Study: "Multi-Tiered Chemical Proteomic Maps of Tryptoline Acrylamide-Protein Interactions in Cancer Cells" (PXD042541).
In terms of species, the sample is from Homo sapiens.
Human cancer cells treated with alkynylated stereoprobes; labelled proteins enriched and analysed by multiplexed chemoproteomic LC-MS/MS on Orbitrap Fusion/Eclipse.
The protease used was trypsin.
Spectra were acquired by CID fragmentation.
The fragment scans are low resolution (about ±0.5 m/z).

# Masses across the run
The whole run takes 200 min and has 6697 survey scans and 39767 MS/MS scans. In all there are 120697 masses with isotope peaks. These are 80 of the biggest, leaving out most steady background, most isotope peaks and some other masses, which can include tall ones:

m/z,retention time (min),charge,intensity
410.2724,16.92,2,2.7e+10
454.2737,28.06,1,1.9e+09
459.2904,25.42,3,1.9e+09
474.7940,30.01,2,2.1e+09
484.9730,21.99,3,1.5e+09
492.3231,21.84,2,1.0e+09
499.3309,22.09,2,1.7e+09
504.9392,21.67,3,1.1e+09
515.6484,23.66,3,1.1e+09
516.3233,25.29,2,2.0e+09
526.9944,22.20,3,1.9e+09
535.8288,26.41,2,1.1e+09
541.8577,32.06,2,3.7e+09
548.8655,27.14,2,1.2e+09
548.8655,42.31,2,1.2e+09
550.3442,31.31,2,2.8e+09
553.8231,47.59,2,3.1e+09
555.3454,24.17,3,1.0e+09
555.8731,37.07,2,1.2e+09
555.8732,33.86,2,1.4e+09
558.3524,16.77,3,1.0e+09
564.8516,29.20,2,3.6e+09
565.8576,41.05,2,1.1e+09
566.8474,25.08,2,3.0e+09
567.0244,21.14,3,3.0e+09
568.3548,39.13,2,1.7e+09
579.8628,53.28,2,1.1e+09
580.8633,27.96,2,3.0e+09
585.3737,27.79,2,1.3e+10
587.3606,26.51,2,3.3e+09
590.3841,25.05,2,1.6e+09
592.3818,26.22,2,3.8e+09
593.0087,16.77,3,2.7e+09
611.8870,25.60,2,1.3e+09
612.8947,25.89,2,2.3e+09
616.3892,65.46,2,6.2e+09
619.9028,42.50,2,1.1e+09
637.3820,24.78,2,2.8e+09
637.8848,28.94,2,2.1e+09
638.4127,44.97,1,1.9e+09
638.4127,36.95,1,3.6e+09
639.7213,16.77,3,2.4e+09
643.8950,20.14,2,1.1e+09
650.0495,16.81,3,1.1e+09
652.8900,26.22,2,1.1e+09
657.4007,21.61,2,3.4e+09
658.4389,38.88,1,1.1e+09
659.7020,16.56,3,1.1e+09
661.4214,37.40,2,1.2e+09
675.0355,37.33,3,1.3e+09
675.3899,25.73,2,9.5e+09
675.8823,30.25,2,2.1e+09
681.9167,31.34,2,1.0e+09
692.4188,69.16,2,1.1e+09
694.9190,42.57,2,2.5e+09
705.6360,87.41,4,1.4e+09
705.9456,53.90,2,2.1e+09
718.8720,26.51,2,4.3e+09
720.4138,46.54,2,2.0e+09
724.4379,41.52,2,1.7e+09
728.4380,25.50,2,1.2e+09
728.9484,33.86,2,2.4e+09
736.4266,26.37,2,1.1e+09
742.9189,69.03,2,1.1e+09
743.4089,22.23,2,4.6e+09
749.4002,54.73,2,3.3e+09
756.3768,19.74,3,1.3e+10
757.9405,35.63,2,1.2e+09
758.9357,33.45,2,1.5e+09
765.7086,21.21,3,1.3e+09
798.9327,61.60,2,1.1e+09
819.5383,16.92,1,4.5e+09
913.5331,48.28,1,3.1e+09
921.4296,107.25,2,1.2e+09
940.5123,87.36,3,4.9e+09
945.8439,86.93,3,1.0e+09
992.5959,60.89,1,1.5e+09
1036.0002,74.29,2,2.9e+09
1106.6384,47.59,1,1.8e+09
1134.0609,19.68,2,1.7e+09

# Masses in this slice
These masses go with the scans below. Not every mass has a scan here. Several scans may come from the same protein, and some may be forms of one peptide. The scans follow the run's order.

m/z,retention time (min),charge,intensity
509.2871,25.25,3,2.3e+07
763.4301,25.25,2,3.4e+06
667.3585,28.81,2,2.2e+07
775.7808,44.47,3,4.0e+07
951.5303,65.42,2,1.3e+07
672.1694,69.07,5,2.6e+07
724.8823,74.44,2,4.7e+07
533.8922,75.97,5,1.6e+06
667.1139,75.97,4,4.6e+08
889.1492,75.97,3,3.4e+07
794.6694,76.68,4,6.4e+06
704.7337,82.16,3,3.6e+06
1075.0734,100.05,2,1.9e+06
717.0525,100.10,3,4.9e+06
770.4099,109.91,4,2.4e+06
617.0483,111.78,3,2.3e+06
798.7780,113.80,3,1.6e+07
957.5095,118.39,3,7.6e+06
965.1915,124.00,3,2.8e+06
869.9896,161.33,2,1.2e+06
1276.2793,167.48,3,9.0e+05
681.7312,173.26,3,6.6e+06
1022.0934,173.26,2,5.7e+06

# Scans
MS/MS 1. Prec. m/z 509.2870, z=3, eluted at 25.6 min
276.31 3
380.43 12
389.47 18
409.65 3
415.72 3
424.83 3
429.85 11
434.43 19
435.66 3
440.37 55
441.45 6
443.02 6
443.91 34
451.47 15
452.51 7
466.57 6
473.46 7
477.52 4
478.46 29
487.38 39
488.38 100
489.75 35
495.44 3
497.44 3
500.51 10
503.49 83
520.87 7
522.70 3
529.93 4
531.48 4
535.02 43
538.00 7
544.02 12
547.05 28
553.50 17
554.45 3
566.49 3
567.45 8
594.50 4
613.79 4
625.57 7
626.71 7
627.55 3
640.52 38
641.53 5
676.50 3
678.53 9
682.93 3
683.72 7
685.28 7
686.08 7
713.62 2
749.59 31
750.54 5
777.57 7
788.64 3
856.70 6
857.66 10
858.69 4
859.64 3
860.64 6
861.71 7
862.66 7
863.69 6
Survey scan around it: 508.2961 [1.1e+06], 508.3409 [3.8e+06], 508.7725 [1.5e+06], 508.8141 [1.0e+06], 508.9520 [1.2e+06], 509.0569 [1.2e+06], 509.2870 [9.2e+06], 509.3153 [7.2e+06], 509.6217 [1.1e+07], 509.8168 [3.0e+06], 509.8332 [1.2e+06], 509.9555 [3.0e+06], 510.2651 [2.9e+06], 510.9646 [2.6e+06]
Proposed sequence: [TMTpro]-EPFAHSLPPAR, 0.99
Source protein: Probable ribonuclease ZC3H12D (ZC3H12D, A2A288)
Ion assignments: 380.43 -> y7-H2O^2; 389.47 -> y7^2; 424.83 -> y8^2; 434.43 -> b1; 440.37 -> y4; 441.45 -> y4 13C; 443.91 -> b5^2; 478.46 -> b6-H2O^2; 487.38 -> b6^2; 531.48 -> b2; 535.02 -> b7-H2O^2; 544.02 -> b7^2; 547.05 -> y10^2; 553.50 -> y5; 554.45 -> y5 13C; 640.52 -> y6; 641.53 -> y6 13C; 676.50 -> b10^2; 678.53 -> b3; 749.59 -> b4; 750.54 -> b4 13C; 777.57 -> y7

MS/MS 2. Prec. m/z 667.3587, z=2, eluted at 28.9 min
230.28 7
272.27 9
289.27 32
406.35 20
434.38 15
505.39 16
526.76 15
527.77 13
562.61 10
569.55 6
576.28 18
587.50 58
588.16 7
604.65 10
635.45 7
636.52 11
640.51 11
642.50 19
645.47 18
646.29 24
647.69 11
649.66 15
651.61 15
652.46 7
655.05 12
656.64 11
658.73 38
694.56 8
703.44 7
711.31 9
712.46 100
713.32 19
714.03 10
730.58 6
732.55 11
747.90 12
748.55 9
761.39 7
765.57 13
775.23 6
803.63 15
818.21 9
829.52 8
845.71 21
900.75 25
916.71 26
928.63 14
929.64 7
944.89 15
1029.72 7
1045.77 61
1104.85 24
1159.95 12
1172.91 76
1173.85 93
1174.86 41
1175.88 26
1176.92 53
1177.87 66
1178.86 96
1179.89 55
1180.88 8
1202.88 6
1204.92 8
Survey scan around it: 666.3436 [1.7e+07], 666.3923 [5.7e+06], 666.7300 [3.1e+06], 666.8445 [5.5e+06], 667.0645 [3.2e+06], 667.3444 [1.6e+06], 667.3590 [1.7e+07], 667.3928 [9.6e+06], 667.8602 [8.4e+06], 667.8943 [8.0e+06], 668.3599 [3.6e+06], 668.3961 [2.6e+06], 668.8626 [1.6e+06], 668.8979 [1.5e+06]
Proposed sequence: [TMTpro]-TYAYLENR, 0.90
Source protein: Poly(A) RNA polymerase GLD2 (TENT2, Q6PIY7)
Ion assignments: 272.27 -> y2-NH3; 289.27 -> y2; 406.35 -> b1; 569.55 -> b2; 640.51 -> b3; 658.73 -> precursor-H2O^2; 694.56 -> y5; 748.55 -> y6-NH3; 765.57 -> y6; 803.63 -> b4; 916.71 -> b5; 928.63 -> y7; 929.64 -> y7 13C; 1045.77 -> b6

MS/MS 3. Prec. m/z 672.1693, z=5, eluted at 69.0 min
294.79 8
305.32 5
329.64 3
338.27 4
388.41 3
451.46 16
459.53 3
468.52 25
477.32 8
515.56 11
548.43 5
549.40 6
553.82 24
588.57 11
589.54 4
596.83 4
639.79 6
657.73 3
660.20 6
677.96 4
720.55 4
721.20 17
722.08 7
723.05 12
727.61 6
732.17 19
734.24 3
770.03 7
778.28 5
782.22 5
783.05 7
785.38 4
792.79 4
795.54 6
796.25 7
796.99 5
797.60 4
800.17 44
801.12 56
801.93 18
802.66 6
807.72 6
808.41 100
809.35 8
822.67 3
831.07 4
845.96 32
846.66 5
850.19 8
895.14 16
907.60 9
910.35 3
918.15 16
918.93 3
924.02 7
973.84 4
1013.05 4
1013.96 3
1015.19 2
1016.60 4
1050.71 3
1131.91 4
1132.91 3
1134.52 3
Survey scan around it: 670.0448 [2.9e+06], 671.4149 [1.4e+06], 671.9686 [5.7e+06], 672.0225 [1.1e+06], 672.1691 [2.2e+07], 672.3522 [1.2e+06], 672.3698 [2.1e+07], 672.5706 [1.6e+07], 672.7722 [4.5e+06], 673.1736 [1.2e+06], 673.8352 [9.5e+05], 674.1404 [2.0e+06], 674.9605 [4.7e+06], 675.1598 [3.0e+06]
Proposed sequence: [TMTpro]-GDSK[TMTpro]K[TMTpro]DDEENYLDLFSHK[TMTpro], 0.99
Source protein: KH domain-containing, RNA-binding, signal transduction-associated protein 1 (KHDRBS1, Q07666)
Ion assignments: 451.46 -> y1; 468.52 -> y5^2; 477.32 -> b2; 588.57 -> y2; 589.54 -> y2 13C; 721.20 -> y9^2; 732.17 -> b11^3; 808.41 -> b13^3; 822.67 -> y4; 845.96 -> b14^3; 850.19 -> y11^2; 907.60 -> y12^2; 1050.71 -> y6

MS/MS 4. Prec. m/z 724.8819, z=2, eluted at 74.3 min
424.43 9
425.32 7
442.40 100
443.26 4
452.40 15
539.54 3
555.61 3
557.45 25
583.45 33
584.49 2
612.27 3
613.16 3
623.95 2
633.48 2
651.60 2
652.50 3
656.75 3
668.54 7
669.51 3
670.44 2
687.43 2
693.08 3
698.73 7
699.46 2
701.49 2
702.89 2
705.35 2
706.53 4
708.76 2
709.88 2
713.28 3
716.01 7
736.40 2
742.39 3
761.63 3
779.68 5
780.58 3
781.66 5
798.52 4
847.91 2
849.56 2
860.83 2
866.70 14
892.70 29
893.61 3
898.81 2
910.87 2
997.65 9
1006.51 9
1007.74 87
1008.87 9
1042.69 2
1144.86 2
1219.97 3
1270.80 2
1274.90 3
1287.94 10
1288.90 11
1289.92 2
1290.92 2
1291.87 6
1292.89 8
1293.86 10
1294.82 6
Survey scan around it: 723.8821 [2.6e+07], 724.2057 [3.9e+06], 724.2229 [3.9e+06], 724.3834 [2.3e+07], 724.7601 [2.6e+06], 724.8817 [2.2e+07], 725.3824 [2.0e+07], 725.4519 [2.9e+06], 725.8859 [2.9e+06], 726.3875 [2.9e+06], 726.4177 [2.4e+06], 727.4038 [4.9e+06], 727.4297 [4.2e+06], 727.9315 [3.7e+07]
Proposed sequence: [TMTpro]-FMPPDDPLGR, 0.95
Source protein: Probable ribonuclease ZC3H12D (ZC3H12D, A2A288) (or a close relative)
Ion assignments: 424.43 -> a1 or y4-H2O; 442.40 -> y4; 443.26 -> y4 13C; 452.40 -> b1; 555.61 -> a2; 557.45 -> y5; 583.45 -> b2; 584.49 -> b2 13C; 652.50 -> a3; 716.01 -> precursor-H2O^2; 866.70 -> y8; 892.70 -> b5; 893.61 -> b5 13C; 997.65 -> y9; 1007.74 -> b6; 1008.87 -> b6 13C; 1274.90 -> b9

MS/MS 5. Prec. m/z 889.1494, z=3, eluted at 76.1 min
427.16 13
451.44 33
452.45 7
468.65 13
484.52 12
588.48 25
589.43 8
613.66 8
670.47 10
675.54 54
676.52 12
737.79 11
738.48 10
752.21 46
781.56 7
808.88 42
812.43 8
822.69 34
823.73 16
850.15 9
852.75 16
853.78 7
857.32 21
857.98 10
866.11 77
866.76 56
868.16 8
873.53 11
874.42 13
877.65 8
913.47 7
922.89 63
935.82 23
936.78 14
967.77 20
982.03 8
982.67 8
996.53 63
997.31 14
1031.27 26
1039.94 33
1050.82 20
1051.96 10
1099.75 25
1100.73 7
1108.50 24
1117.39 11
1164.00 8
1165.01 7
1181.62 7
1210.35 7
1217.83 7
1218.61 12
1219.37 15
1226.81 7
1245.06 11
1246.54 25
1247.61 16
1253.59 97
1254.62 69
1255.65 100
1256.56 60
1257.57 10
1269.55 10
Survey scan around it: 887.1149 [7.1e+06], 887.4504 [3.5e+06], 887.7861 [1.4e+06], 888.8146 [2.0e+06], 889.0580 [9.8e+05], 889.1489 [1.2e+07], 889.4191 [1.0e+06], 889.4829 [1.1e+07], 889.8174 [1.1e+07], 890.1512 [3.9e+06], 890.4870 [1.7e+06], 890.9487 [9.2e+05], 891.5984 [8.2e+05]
Relative to scan 3, the neutral mass is about 691.38 Da lighter. Recurring here: that scan's y1, y2, y4, y5^2, y6 and y11^2.
Proposed sequence: [TMTpro]-K[TMTpro]DDEENYLDLFSHK[TMTpro], 0.99
Source protein: KH domain-containing, RNA-binding, signal transduction-associated protein 1 (KHDRBS1, Q07666)
Ion assignments: 427.16 -> b2^2; 451.44 -> y1; 452.45 -> y1 13C; 468.65 -> y5^2; 484.52 -> b3^2; 588.48 -> y2; 589.43 -> y2 13C; 613.66 -> b5^2; 670.47 -> b6^2; 675.54 -> y3; 676.52 -> y3 13C; 737.79 -> b1; 752.21 -> b7^2; 808.88 -> b8^2; 822.69 -> y4; 823.73 -> y4 13C; 850.15 -> y11^2; 852.75 -> b2; 853.78 -> b2 13C; 857.32 -> b9-H2O^2; 866.11 -> b9^2; 922.89 -> b10^2; 935.82 -> y5; 936.78 -> y5 13C; 967.77 -> b3; 1039.94 -> b12^2; 1050.82 -> y6; 1051.96 -> y6 13C; 1108.50 -> b13^2; 1164.00 -> y7; 1165.01 -> y7 13C

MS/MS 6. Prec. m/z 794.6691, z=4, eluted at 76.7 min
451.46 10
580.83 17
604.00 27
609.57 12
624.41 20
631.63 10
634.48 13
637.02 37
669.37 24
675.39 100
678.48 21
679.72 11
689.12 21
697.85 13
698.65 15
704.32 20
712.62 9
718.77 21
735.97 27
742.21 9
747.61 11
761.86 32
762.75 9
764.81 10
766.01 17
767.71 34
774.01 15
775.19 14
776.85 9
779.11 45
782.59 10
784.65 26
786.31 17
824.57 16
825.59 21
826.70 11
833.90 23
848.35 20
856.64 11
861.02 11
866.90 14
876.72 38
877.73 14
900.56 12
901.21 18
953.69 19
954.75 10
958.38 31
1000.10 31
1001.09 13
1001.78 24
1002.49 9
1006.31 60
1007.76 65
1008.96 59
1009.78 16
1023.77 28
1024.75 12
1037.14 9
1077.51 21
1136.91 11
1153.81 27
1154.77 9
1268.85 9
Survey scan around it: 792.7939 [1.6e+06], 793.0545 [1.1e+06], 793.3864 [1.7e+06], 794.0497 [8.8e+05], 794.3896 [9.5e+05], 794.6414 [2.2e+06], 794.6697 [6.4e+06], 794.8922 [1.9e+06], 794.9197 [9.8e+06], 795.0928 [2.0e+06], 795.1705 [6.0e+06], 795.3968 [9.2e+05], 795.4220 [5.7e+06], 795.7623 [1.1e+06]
Proposed sequence: [TMTpro]-ISELEFHTDK[TMTpro]VDSIQFSNTSNR, 0.99
Source protein: PH-interacting protein (PHIP, Q8WWQ0)
Ion assignments: 631.63 -> b8^2; 634.48 -> b3; 637.02 -> b11^3; 675.39 -> b12^3; 678.48 -> y6; 689.12 -> b9^2; 747.61 -> b4; 767.71 -> y17^3; 825.59 -> y7; 826.70 -> y7 13C; 876.72 -> b5; 877.73 -> b5 13C; 953.69 -> y8; 958.38 -> y14^2; 1023.77 -> b6; 1024.75 -> b6 13C; 1077.51 -> y16^2; 1153.81 -> y10; 1154.77 -> y10 13C; 1268.85 -> y11

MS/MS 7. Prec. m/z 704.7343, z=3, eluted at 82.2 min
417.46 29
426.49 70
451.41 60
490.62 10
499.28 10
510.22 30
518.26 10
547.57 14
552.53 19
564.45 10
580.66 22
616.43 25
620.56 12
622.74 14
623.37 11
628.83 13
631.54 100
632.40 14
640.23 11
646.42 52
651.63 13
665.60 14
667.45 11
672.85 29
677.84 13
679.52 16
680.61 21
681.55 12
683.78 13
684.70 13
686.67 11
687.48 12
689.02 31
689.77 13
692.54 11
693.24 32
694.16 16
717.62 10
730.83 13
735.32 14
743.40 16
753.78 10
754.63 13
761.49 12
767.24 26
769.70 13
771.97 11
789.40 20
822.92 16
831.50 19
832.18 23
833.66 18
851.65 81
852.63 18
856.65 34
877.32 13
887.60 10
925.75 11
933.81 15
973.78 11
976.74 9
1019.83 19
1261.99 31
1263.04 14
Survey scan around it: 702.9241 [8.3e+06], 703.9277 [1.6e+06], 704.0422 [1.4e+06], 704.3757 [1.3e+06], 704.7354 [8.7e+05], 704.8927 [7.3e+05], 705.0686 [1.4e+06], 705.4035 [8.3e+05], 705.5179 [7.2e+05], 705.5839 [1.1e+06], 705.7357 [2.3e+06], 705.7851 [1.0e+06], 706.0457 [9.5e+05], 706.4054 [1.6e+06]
Proposed sequence: [TMTpro]-VELPLYNQPSDTK[TMTpro], 0.99
Source protein: Nuclear receptor corepressor 1 (NCOR1, O75376)
Ion assignments: 426.49 -> y5^2; 451.41 -> y1; 490.62 -> y6^2; 510.22 -> b6^2; 547.57 -> y7^2; 552.53 -> y2; 631.54 -> b8^2; 646.42 -> b3; 667.45 -> y3; 743.40 -> b4; 754.63 -> y4; 831.50 -> b12^2; 851.65 -> y5; 852.63 -> y5 13C; 856.65 -> b5; 1019.83 -> b6; 1261.99 -> b8; 1263.04 -> b8 13C

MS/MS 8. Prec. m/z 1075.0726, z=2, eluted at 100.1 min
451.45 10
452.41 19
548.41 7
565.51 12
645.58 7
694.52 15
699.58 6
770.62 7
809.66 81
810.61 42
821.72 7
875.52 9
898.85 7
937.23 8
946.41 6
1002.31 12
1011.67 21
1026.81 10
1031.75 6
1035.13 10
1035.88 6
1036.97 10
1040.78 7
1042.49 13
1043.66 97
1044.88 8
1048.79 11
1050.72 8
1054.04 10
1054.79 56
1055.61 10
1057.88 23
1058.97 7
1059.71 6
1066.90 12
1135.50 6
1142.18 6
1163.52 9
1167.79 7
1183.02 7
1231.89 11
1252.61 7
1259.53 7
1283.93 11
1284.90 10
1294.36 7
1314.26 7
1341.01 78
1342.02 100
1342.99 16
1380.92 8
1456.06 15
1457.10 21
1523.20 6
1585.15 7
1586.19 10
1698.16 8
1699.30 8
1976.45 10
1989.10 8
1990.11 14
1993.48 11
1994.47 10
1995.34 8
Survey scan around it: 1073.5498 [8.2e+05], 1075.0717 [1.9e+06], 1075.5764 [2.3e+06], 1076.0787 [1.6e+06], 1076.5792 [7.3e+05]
Proposed sequence: [TMTpro]-FLEDGPC[Carbamidomethyl]QQAAQVLIR, 0.99
Source protein: PH-interacting protein (PHIP, Q8WWQ0)
Ion assignments: 452.41 -> b1; 565.51 -> b2; 694.52 -> b3; 699.58 -> y6; 770.62 -> y7; 809.66 -> b4; 810.61 -> b4 13C; 898.85 -> y8; 1026.81 -> y9; 1283.93 -> y11; 1284.90 -> y11 13C; 1341.01 -> y12; 1456.06 -> y13; 1585.15 -> y14; 1698.16 -> y15; 1699.30 -> y15 13C

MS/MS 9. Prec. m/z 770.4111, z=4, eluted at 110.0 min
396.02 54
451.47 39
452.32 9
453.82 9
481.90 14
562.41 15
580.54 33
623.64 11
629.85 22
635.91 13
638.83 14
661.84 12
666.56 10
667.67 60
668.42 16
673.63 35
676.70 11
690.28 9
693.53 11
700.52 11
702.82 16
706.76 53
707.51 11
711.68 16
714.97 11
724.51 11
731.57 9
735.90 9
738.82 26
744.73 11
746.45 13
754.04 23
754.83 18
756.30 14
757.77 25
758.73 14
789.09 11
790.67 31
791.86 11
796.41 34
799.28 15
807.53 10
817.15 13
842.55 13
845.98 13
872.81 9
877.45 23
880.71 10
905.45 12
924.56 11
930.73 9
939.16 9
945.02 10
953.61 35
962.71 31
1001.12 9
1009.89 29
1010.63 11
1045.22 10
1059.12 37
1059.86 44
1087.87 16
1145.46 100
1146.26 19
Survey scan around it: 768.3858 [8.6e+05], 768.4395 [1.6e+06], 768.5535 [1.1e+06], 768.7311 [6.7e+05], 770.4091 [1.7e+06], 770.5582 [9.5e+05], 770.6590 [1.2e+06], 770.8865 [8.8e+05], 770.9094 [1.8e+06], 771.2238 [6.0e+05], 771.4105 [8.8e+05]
Proposed sequence: [TMTpro]-ALASC[Carbamidomethyl]HSLMQLDDGTLVGDPLEK[TMTpro], 0.99
Source protein: Endoplasmic reticulum transmembrane helix translocase (ATP13A1, Q9HD20)
Ion assignments: 396.02 -> y4^2; 451.47 -> y1; 452.32 -> y1 13C; 580.54 -> y2; 693.53 -> y3; 724.51 -> y11^2; 790.67 -> y4; 791.86 -> y4 13C; 807.53 -> b5; 962.71 -> y6; 1009.89 -> b16^2; 1059.12 -> b17^2; 1087.87 -> b18^2; 1145.46 -> b19^2

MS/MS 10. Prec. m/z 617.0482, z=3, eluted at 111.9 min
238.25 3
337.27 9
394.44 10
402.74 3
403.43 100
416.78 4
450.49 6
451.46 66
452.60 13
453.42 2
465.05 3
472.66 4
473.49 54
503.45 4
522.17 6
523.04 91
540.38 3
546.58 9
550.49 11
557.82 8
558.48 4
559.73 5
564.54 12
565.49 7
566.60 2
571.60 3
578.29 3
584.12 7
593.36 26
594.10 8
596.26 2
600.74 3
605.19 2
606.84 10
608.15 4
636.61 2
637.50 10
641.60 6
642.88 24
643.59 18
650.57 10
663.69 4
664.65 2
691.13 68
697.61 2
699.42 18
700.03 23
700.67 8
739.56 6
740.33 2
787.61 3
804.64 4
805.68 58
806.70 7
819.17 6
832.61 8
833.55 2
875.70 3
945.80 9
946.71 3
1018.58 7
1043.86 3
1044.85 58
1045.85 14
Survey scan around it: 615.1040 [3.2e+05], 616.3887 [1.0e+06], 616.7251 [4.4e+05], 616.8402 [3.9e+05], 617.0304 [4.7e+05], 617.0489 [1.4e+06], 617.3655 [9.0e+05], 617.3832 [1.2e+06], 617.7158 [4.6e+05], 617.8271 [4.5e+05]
Proposed sequence: [TMTpro]-LDADLLVPASVK[TMTpro], 0.99
Source protein: PH-interacting protein (PHIP, Q8WWQ0)
Ion assignments: 403.43 -> y5^2; 451.46 -> y1; 452.60 -> y1 13C; 473.49 -> b6^2; 523.04 -> b7^2; 550.49 -> y2; 571.60 -> b8^2; 606.84 -> b9^2; 637.50 -> y3; 691.13 -> b11-H2O^2; 700.03 -> b11^2; 787.61 -> y5-H2O; 804.64 -> a5; 805.68 -> y5; 806.70 -> y5 13C; 832.61 -> b5; 833.55 -> b5 13C; 945.80 -> b6; 946.71 -> b6 13C; 1044.85 -> b7; 1045.85 -> b7 13C

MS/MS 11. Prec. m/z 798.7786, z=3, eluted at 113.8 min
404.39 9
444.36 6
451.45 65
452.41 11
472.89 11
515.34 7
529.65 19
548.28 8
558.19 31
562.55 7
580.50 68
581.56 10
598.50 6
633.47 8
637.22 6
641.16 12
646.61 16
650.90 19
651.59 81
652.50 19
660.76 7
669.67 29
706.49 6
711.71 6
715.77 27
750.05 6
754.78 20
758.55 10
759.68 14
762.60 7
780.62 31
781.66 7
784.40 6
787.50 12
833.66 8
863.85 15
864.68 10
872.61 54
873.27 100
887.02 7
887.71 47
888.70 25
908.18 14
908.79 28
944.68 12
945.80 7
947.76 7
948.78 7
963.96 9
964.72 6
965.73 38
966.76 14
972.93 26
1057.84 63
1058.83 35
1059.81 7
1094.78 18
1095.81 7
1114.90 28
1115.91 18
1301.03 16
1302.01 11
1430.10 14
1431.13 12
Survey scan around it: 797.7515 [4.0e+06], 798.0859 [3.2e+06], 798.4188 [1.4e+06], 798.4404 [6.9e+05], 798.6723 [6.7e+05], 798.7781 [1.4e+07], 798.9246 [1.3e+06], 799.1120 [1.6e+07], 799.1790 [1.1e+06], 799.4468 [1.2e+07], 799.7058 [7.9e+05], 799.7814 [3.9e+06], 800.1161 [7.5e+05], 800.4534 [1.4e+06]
Proposed sequence: [TMTpro]-VLELQGLGWEGQEAEK[TMTpro], 0.99
Source protein: F-box/LRR-repeat protein 12 (FBXL12, Q9NXK8)
Ion assignments: 404.39 -> b1; 451.45 -> y1; 452.41 -> y1 13C; 529.65 -> b7^2; 558.19 -> b8^2; 562.55 -> y2-H2O; 580.50 -> y2; 581.56 -> y2 13C; 641.16 -> y8^2; 646.61 -> b3; 651.59 -> y3; 652.50 -> y3 13C; 669.67 -> y9^2; 706.49 -> b10-H2O^2; 715.77 -> b10^2; 754.78 -> y11^2; 759.68 -> b4; 762.60 -> y4-H2O; 780.62 -> y4; 781.66 -> y4 13C; 863.85 -> b13-H2O^2; 872.61 -> b13^2; 887.71 -> b5; 888.70 -> b5 13C; 908.18 -> b14^2; 944.68 -> b6; 945.80 -> b6 13C; 947.76 -> y6-H2O; 948.78 -> y6-NH3; 963.96 -> b15-H2O^2; 965.73 -> y6; 966.76 -> y6 13C; 972.93 -> b15^2; 1057.84 -> b7; 1058.83 -> b7 13C; 1094.78 -> y7; 1095.81 -> y7 13C; 1114.90 -> b8; 1115.91 -> b8 13C; 1301.03 -> b9; 1302.01 -> b9 13C; 1430.10 -> b10; 1431.13 -> b10 13C

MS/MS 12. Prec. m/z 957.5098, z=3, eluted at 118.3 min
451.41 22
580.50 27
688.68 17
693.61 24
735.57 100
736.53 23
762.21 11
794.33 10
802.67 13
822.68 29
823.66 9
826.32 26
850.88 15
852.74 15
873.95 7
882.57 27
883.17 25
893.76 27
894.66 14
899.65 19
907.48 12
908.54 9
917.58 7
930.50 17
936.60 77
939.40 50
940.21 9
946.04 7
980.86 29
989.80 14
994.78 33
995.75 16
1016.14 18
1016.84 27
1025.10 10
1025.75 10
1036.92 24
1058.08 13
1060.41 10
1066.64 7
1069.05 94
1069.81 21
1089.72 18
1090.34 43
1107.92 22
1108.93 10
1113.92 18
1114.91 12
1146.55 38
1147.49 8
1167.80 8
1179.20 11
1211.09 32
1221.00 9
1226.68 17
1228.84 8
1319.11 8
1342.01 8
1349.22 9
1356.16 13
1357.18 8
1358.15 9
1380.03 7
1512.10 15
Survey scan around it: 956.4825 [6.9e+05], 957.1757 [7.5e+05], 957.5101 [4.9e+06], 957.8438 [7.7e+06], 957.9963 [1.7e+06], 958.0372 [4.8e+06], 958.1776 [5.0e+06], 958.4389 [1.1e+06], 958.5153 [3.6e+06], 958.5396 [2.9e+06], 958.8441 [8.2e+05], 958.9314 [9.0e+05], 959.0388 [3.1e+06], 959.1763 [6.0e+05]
Proposed sequence: [TMTpro]-DSLDPSFTHAM[Oxidation]QLLTAEIEK[TMTpro], 0.99
Source protein: KH domain-containing, RNA-binding, signal transduction-associated protein 1 (KHDRBS1, Q07666)
Ion assignments: 451.41 -> y1; 580.50 -> y2; 688.68 -> b10^2; 693.61 -> y3; 735.57 -> b4; 736.53 -> b4 13C; 762.21 -> b11^2; 822.68 -> y4; 823.66 -> y4 13C; 826.32 -> b12^2; 852.74 -> y12^2; 882.57 -> b13^2; 893.76 -> y5; 894.66 -> y5 13C; 939.40 -> b14^2; 980.86 -> b15-H2O^2; 989.80 -> b15^2; 994.78 -> y6; 995.75 -> y6 13C; 1016.14 -> b16-H2O^2; 1025.10 -> b16^2; 1066.64 -> b7; 1069.05 -> y16^2; 1089.72 -> b17^2 or y7-H2O; 1107.92 -> y7; 1108.93 -> y7 13C; 1146.55 -> b18^2; 1167.80 -> b8; 1211.09 -> b19^2; 1221.00 -> y8

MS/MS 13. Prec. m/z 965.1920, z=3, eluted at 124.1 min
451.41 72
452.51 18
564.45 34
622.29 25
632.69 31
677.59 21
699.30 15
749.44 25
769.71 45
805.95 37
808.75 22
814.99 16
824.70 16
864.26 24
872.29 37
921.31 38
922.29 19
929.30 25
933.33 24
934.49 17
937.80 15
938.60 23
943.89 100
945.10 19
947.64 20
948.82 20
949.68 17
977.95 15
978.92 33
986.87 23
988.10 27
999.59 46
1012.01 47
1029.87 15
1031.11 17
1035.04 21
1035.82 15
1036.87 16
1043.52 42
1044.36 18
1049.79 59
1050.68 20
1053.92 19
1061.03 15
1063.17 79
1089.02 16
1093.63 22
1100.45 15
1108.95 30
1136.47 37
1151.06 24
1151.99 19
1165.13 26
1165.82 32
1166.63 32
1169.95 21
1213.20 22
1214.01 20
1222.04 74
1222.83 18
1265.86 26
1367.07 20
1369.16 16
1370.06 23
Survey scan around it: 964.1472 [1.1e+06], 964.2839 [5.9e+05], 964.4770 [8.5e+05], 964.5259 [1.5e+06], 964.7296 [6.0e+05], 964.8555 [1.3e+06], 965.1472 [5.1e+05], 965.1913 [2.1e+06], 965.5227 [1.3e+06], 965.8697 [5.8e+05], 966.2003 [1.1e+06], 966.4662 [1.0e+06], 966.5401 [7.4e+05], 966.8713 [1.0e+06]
Proposed sequence: unknown

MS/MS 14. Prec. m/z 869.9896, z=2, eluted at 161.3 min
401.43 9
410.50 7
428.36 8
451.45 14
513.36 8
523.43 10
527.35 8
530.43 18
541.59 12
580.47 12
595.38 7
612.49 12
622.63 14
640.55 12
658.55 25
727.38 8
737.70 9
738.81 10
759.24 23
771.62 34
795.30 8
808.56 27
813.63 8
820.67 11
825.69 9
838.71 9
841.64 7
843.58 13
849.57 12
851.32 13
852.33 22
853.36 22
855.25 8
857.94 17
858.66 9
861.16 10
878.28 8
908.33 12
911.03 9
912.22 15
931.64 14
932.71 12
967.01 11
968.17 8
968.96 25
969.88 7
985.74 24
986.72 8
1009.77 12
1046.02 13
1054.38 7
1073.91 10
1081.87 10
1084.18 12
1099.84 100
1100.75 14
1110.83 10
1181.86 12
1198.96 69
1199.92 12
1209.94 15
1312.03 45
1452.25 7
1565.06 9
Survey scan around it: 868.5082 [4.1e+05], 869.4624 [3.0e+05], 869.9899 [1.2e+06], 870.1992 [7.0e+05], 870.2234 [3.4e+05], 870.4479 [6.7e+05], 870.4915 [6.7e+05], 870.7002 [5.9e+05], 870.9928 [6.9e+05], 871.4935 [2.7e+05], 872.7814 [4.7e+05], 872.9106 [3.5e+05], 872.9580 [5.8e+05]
Proposed sequence: LGEGALVNDVLQELIR, 0.99
Source protein: Probable ribonuclease ZC3H12D (ZC3H12D, A2A288)
Ion assignments: 401.43 -> y3; 410.50 -> b5-H2O; 428.36 -> b5; 513.36 -> a6 or y4-NH3; 523.43 -> b6-H2O; 530.43 -> y4; 541.59 -> b6; 612.49 -> a7; 622.63 -> b7-H2O; 640.55 -> b7; 658.55 -> y5; 737.70 -> b8-NH3; 771.62 -> y6; 813.63 -> y15^2; 841.64 -> a9; 861.16 -> precursor-H2O^2; 985.74 -> y8; 986.72 -> y8 13C; 1081.87 -> b11; 1099.84 -> y9; 1100.75 -> y9 13C; 1181.86 -> y10-NH3 or a12; 1198.96 -> y10; 1199.92 -> y10 13C; 1209.94 -> b12; 1312.03 -> y11; 1452.25 -> b14; 1565.06 -> b15

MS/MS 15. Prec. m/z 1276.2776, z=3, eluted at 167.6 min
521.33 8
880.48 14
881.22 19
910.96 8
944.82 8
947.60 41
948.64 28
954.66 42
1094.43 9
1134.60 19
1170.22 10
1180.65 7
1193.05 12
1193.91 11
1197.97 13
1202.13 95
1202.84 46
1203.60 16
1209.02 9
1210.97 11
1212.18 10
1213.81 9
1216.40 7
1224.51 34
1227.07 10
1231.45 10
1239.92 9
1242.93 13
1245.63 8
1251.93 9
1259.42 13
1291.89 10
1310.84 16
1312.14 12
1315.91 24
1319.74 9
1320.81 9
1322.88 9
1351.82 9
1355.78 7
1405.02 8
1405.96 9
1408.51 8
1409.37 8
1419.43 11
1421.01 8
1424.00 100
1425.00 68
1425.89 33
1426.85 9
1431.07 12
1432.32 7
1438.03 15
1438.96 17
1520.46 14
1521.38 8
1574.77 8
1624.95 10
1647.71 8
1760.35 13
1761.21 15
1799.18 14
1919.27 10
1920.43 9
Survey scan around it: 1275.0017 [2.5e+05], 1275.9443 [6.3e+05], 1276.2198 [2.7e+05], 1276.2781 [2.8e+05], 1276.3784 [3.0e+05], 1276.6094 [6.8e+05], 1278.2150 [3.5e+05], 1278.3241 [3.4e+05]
Proposed sequence: [TMTpro]-MSPWDM[Oxidation]ELIPN[Deamidated]NAVFPEELGTSVPLTDGEC[Carbamidomethyl]R at M+1, 0.25; [TMTpro]-MSPWDM[Oxidation]ELIPNN[Deamidated]AVFPEELGTSVPLTDGEC[Carbamidomethyl]R at M+1, 0.25; [TMTpro]-M[Oxidation]SPWDMELIPNNAVFPEELGTSVPLTDGEC[Carbamidomethyl]R at M+2, 0.15; [TMTpro]-MSPWDM[Oxidation]ELIPNNAVFPEELGTSVPLTDGEC[Carbamidomethyl]R at M+2, 0.10
Source protein: PH-interacting protein (PHIP, Q8WWQ0), if the peptide is right
Ion assignments, taking the likeliest candidate: 521.33 -> y4; 880.48 -> y16^2; 947.60 -> y8; 948.64 -> y8 13C; 1180.65 -> b7-NH3; 1197.97 -> b7; 1202.13 -> y22^2; 1291.89 -> y12; 1310.84 -> b8; 1405.02 -> y13; 1405.96 -> b9-H2O; 1424.00 -> b9; 1425.00 -> b9 13C

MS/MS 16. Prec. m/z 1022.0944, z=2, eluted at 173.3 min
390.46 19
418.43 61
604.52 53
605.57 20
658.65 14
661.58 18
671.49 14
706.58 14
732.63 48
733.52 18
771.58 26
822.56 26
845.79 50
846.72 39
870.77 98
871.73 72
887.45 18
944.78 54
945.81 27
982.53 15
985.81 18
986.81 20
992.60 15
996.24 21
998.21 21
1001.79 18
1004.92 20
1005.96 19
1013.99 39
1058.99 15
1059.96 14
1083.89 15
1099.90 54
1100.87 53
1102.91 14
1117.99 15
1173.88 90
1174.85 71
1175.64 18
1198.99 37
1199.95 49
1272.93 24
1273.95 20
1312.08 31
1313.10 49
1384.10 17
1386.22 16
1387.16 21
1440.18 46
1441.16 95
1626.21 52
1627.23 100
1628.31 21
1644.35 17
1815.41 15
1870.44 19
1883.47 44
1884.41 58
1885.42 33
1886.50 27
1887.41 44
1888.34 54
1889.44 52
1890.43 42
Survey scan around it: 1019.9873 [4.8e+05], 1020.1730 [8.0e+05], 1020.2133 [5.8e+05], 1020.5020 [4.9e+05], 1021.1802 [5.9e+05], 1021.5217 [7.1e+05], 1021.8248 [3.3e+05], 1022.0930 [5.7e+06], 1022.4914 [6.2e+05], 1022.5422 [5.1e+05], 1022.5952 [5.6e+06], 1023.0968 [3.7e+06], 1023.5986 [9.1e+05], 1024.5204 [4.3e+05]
Relative to scan 14, this peptide measures about 304.21 Da heavier. Recurring here: that scan's y5, y6, y8, y9, y10 and y11. Shifted by that mass: that scan's b5 to 732.63, b6 to 845.79, b7 to 944.78, b11 to 1386.22.
Proposed sequence: [TMTpro]-LGEGALVNDVLQELIR, 0.99
Source protein: Probable ribonuclease ZC3H12D (ZC3H12D, A2A288)
Ion assignments: 390.46 -> a1; 418.43 -> b1; 604.52 -> b3; 605.57 -> b3 13C; 658.65 -> y5; 661.58 -> b4; 732.63 -> b5; 733.52 -> b5 13C; 771.58 -> y6; 845.79 -> b6; 870.77 -> y7; 944.78 -> b7; 945.81 -> b7 13C; 985.81 -> y8; 1058.99 -> b8; 1099.90 -> y9; 1173.88 -> b9; 1174.85 -> b9 13C; 1198.99 -> y10; 1272.93 -> b10; 1273.95 -> b10 13C; 1312.08 -> y11; 1386.22 -> b11; 1440.18 -> y13; 1626.21 -> y15

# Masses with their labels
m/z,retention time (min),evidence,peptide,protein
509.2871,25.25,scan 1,[TMTpro]-EPFAHSLPPAR,ZC3H12D
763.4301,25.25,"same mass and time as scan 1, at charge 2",[TMTpro]-EPFAHSLPPAR,ZC3H12D
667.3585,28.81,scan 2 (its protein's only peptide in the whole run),[TMTpro]-TYAYLENR,TENT2 (rests on one peptide)
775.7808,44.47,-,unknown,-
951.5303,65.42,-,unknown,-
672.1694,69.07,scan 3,[TMTpro]-GDSK[TMTpro]K[TMTpro]DDEENYLDLFSHK[TMTpro],KHDRBS1
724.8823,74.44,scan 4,[TMTpro]-FMPPDDPLGR,ZC3H12D (or a close relative)
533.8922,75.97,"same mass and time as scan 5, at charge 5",[TMTpro]-K[TMTpro]DDEENYLDLFSHK[TMTpro],KHDRBS1
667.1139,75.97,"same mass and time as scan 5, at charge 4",[TMTpro]-K[TMTpro]DDEENYLDLFSHK[TMTpro],KHDRBS1
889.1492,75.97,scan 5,[TMTpro]-K[TMTpro]DDEENYLDLFSHK[TMTpro],KHDRBS1
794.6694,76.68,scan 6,[TMTpro]-ISELEFHTDK[TMTpro]VDSIQFSNTSNR,PHIP
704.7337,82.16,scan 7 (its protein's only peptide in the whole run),[TMTpro]-VELPLYNQPSDTK[TMTpro],NCOR1 (rests on one peptide)
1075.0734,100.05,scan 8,[TMTpro]-FLEDGPC[Carbamidomethyl]QQAAQVLIR,PHIP
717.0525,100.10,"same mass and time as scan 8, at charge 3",[TMTpro]-FLEDGPC[Carbamidomethyl]QQAAQVLIR,PHIP
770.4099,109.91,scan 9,[TMTpro]-ALASC[Carbamidomethyl]HSLMQLDDGTLVGDPLEK[TMTpro],ATP13A1
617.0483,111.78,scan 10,[TMTpro]-LDADLLVPASVK[TMTpro],PHIP
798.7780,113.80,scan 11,[TMTpro]-VLELQGLGWEGQEAEK[TMTpro],FBXL12
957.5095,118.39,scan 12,[TMTpro]-DSLDPSFTHAM[Oxidation]QLLTAEIEK[TMTpro],KHDRBS1
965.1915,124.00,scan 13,unknown,-
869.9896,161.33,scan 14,LGEGALVNDVLQELIR,ZC3H12D
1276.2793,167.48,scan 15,[TMTpro]-MSPWDM[Oxidation]ELIPN[Deamidated]NAVFPEELGTSVPLTDGEC[Carbamidomethyl]R at M+1 (only a guess),"PHIP, if the peptide is right"
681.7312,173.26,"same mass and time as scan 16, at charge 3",[TMTpro]-LGEGALVNDVLQELIR,ZC3H12D
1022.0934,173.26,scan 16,[TMTpro]-LGEGALVNDVLQELIR,ZC3H12D

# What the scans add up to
- Scans 1, 4, 14 and 16: 3 peptides of Probable ribonuclease ZC3H12D (ZC3H12D, A2A288). These scans cover residues 27-42, 228-237 and 324-334 of its 527 residues. 1 of the peptides could also come from a close relative.
- Scans 3, 5 and 12: 3 peptides of KH domain-containing, RNA-binding, signal transduction-associated protein 1 (KHDRBS1, Q07666). These scans cover residues 112-131 and 135-152 of its 443 residues.
- Scans 6, 8 and 10: 3 peptides of PH-interacting protein (PHIP, Q8WWQ0). These scans cover residues 22-37, 358-379 and 1725-1736 of its 1821 residues. Scan 15 may belong here too.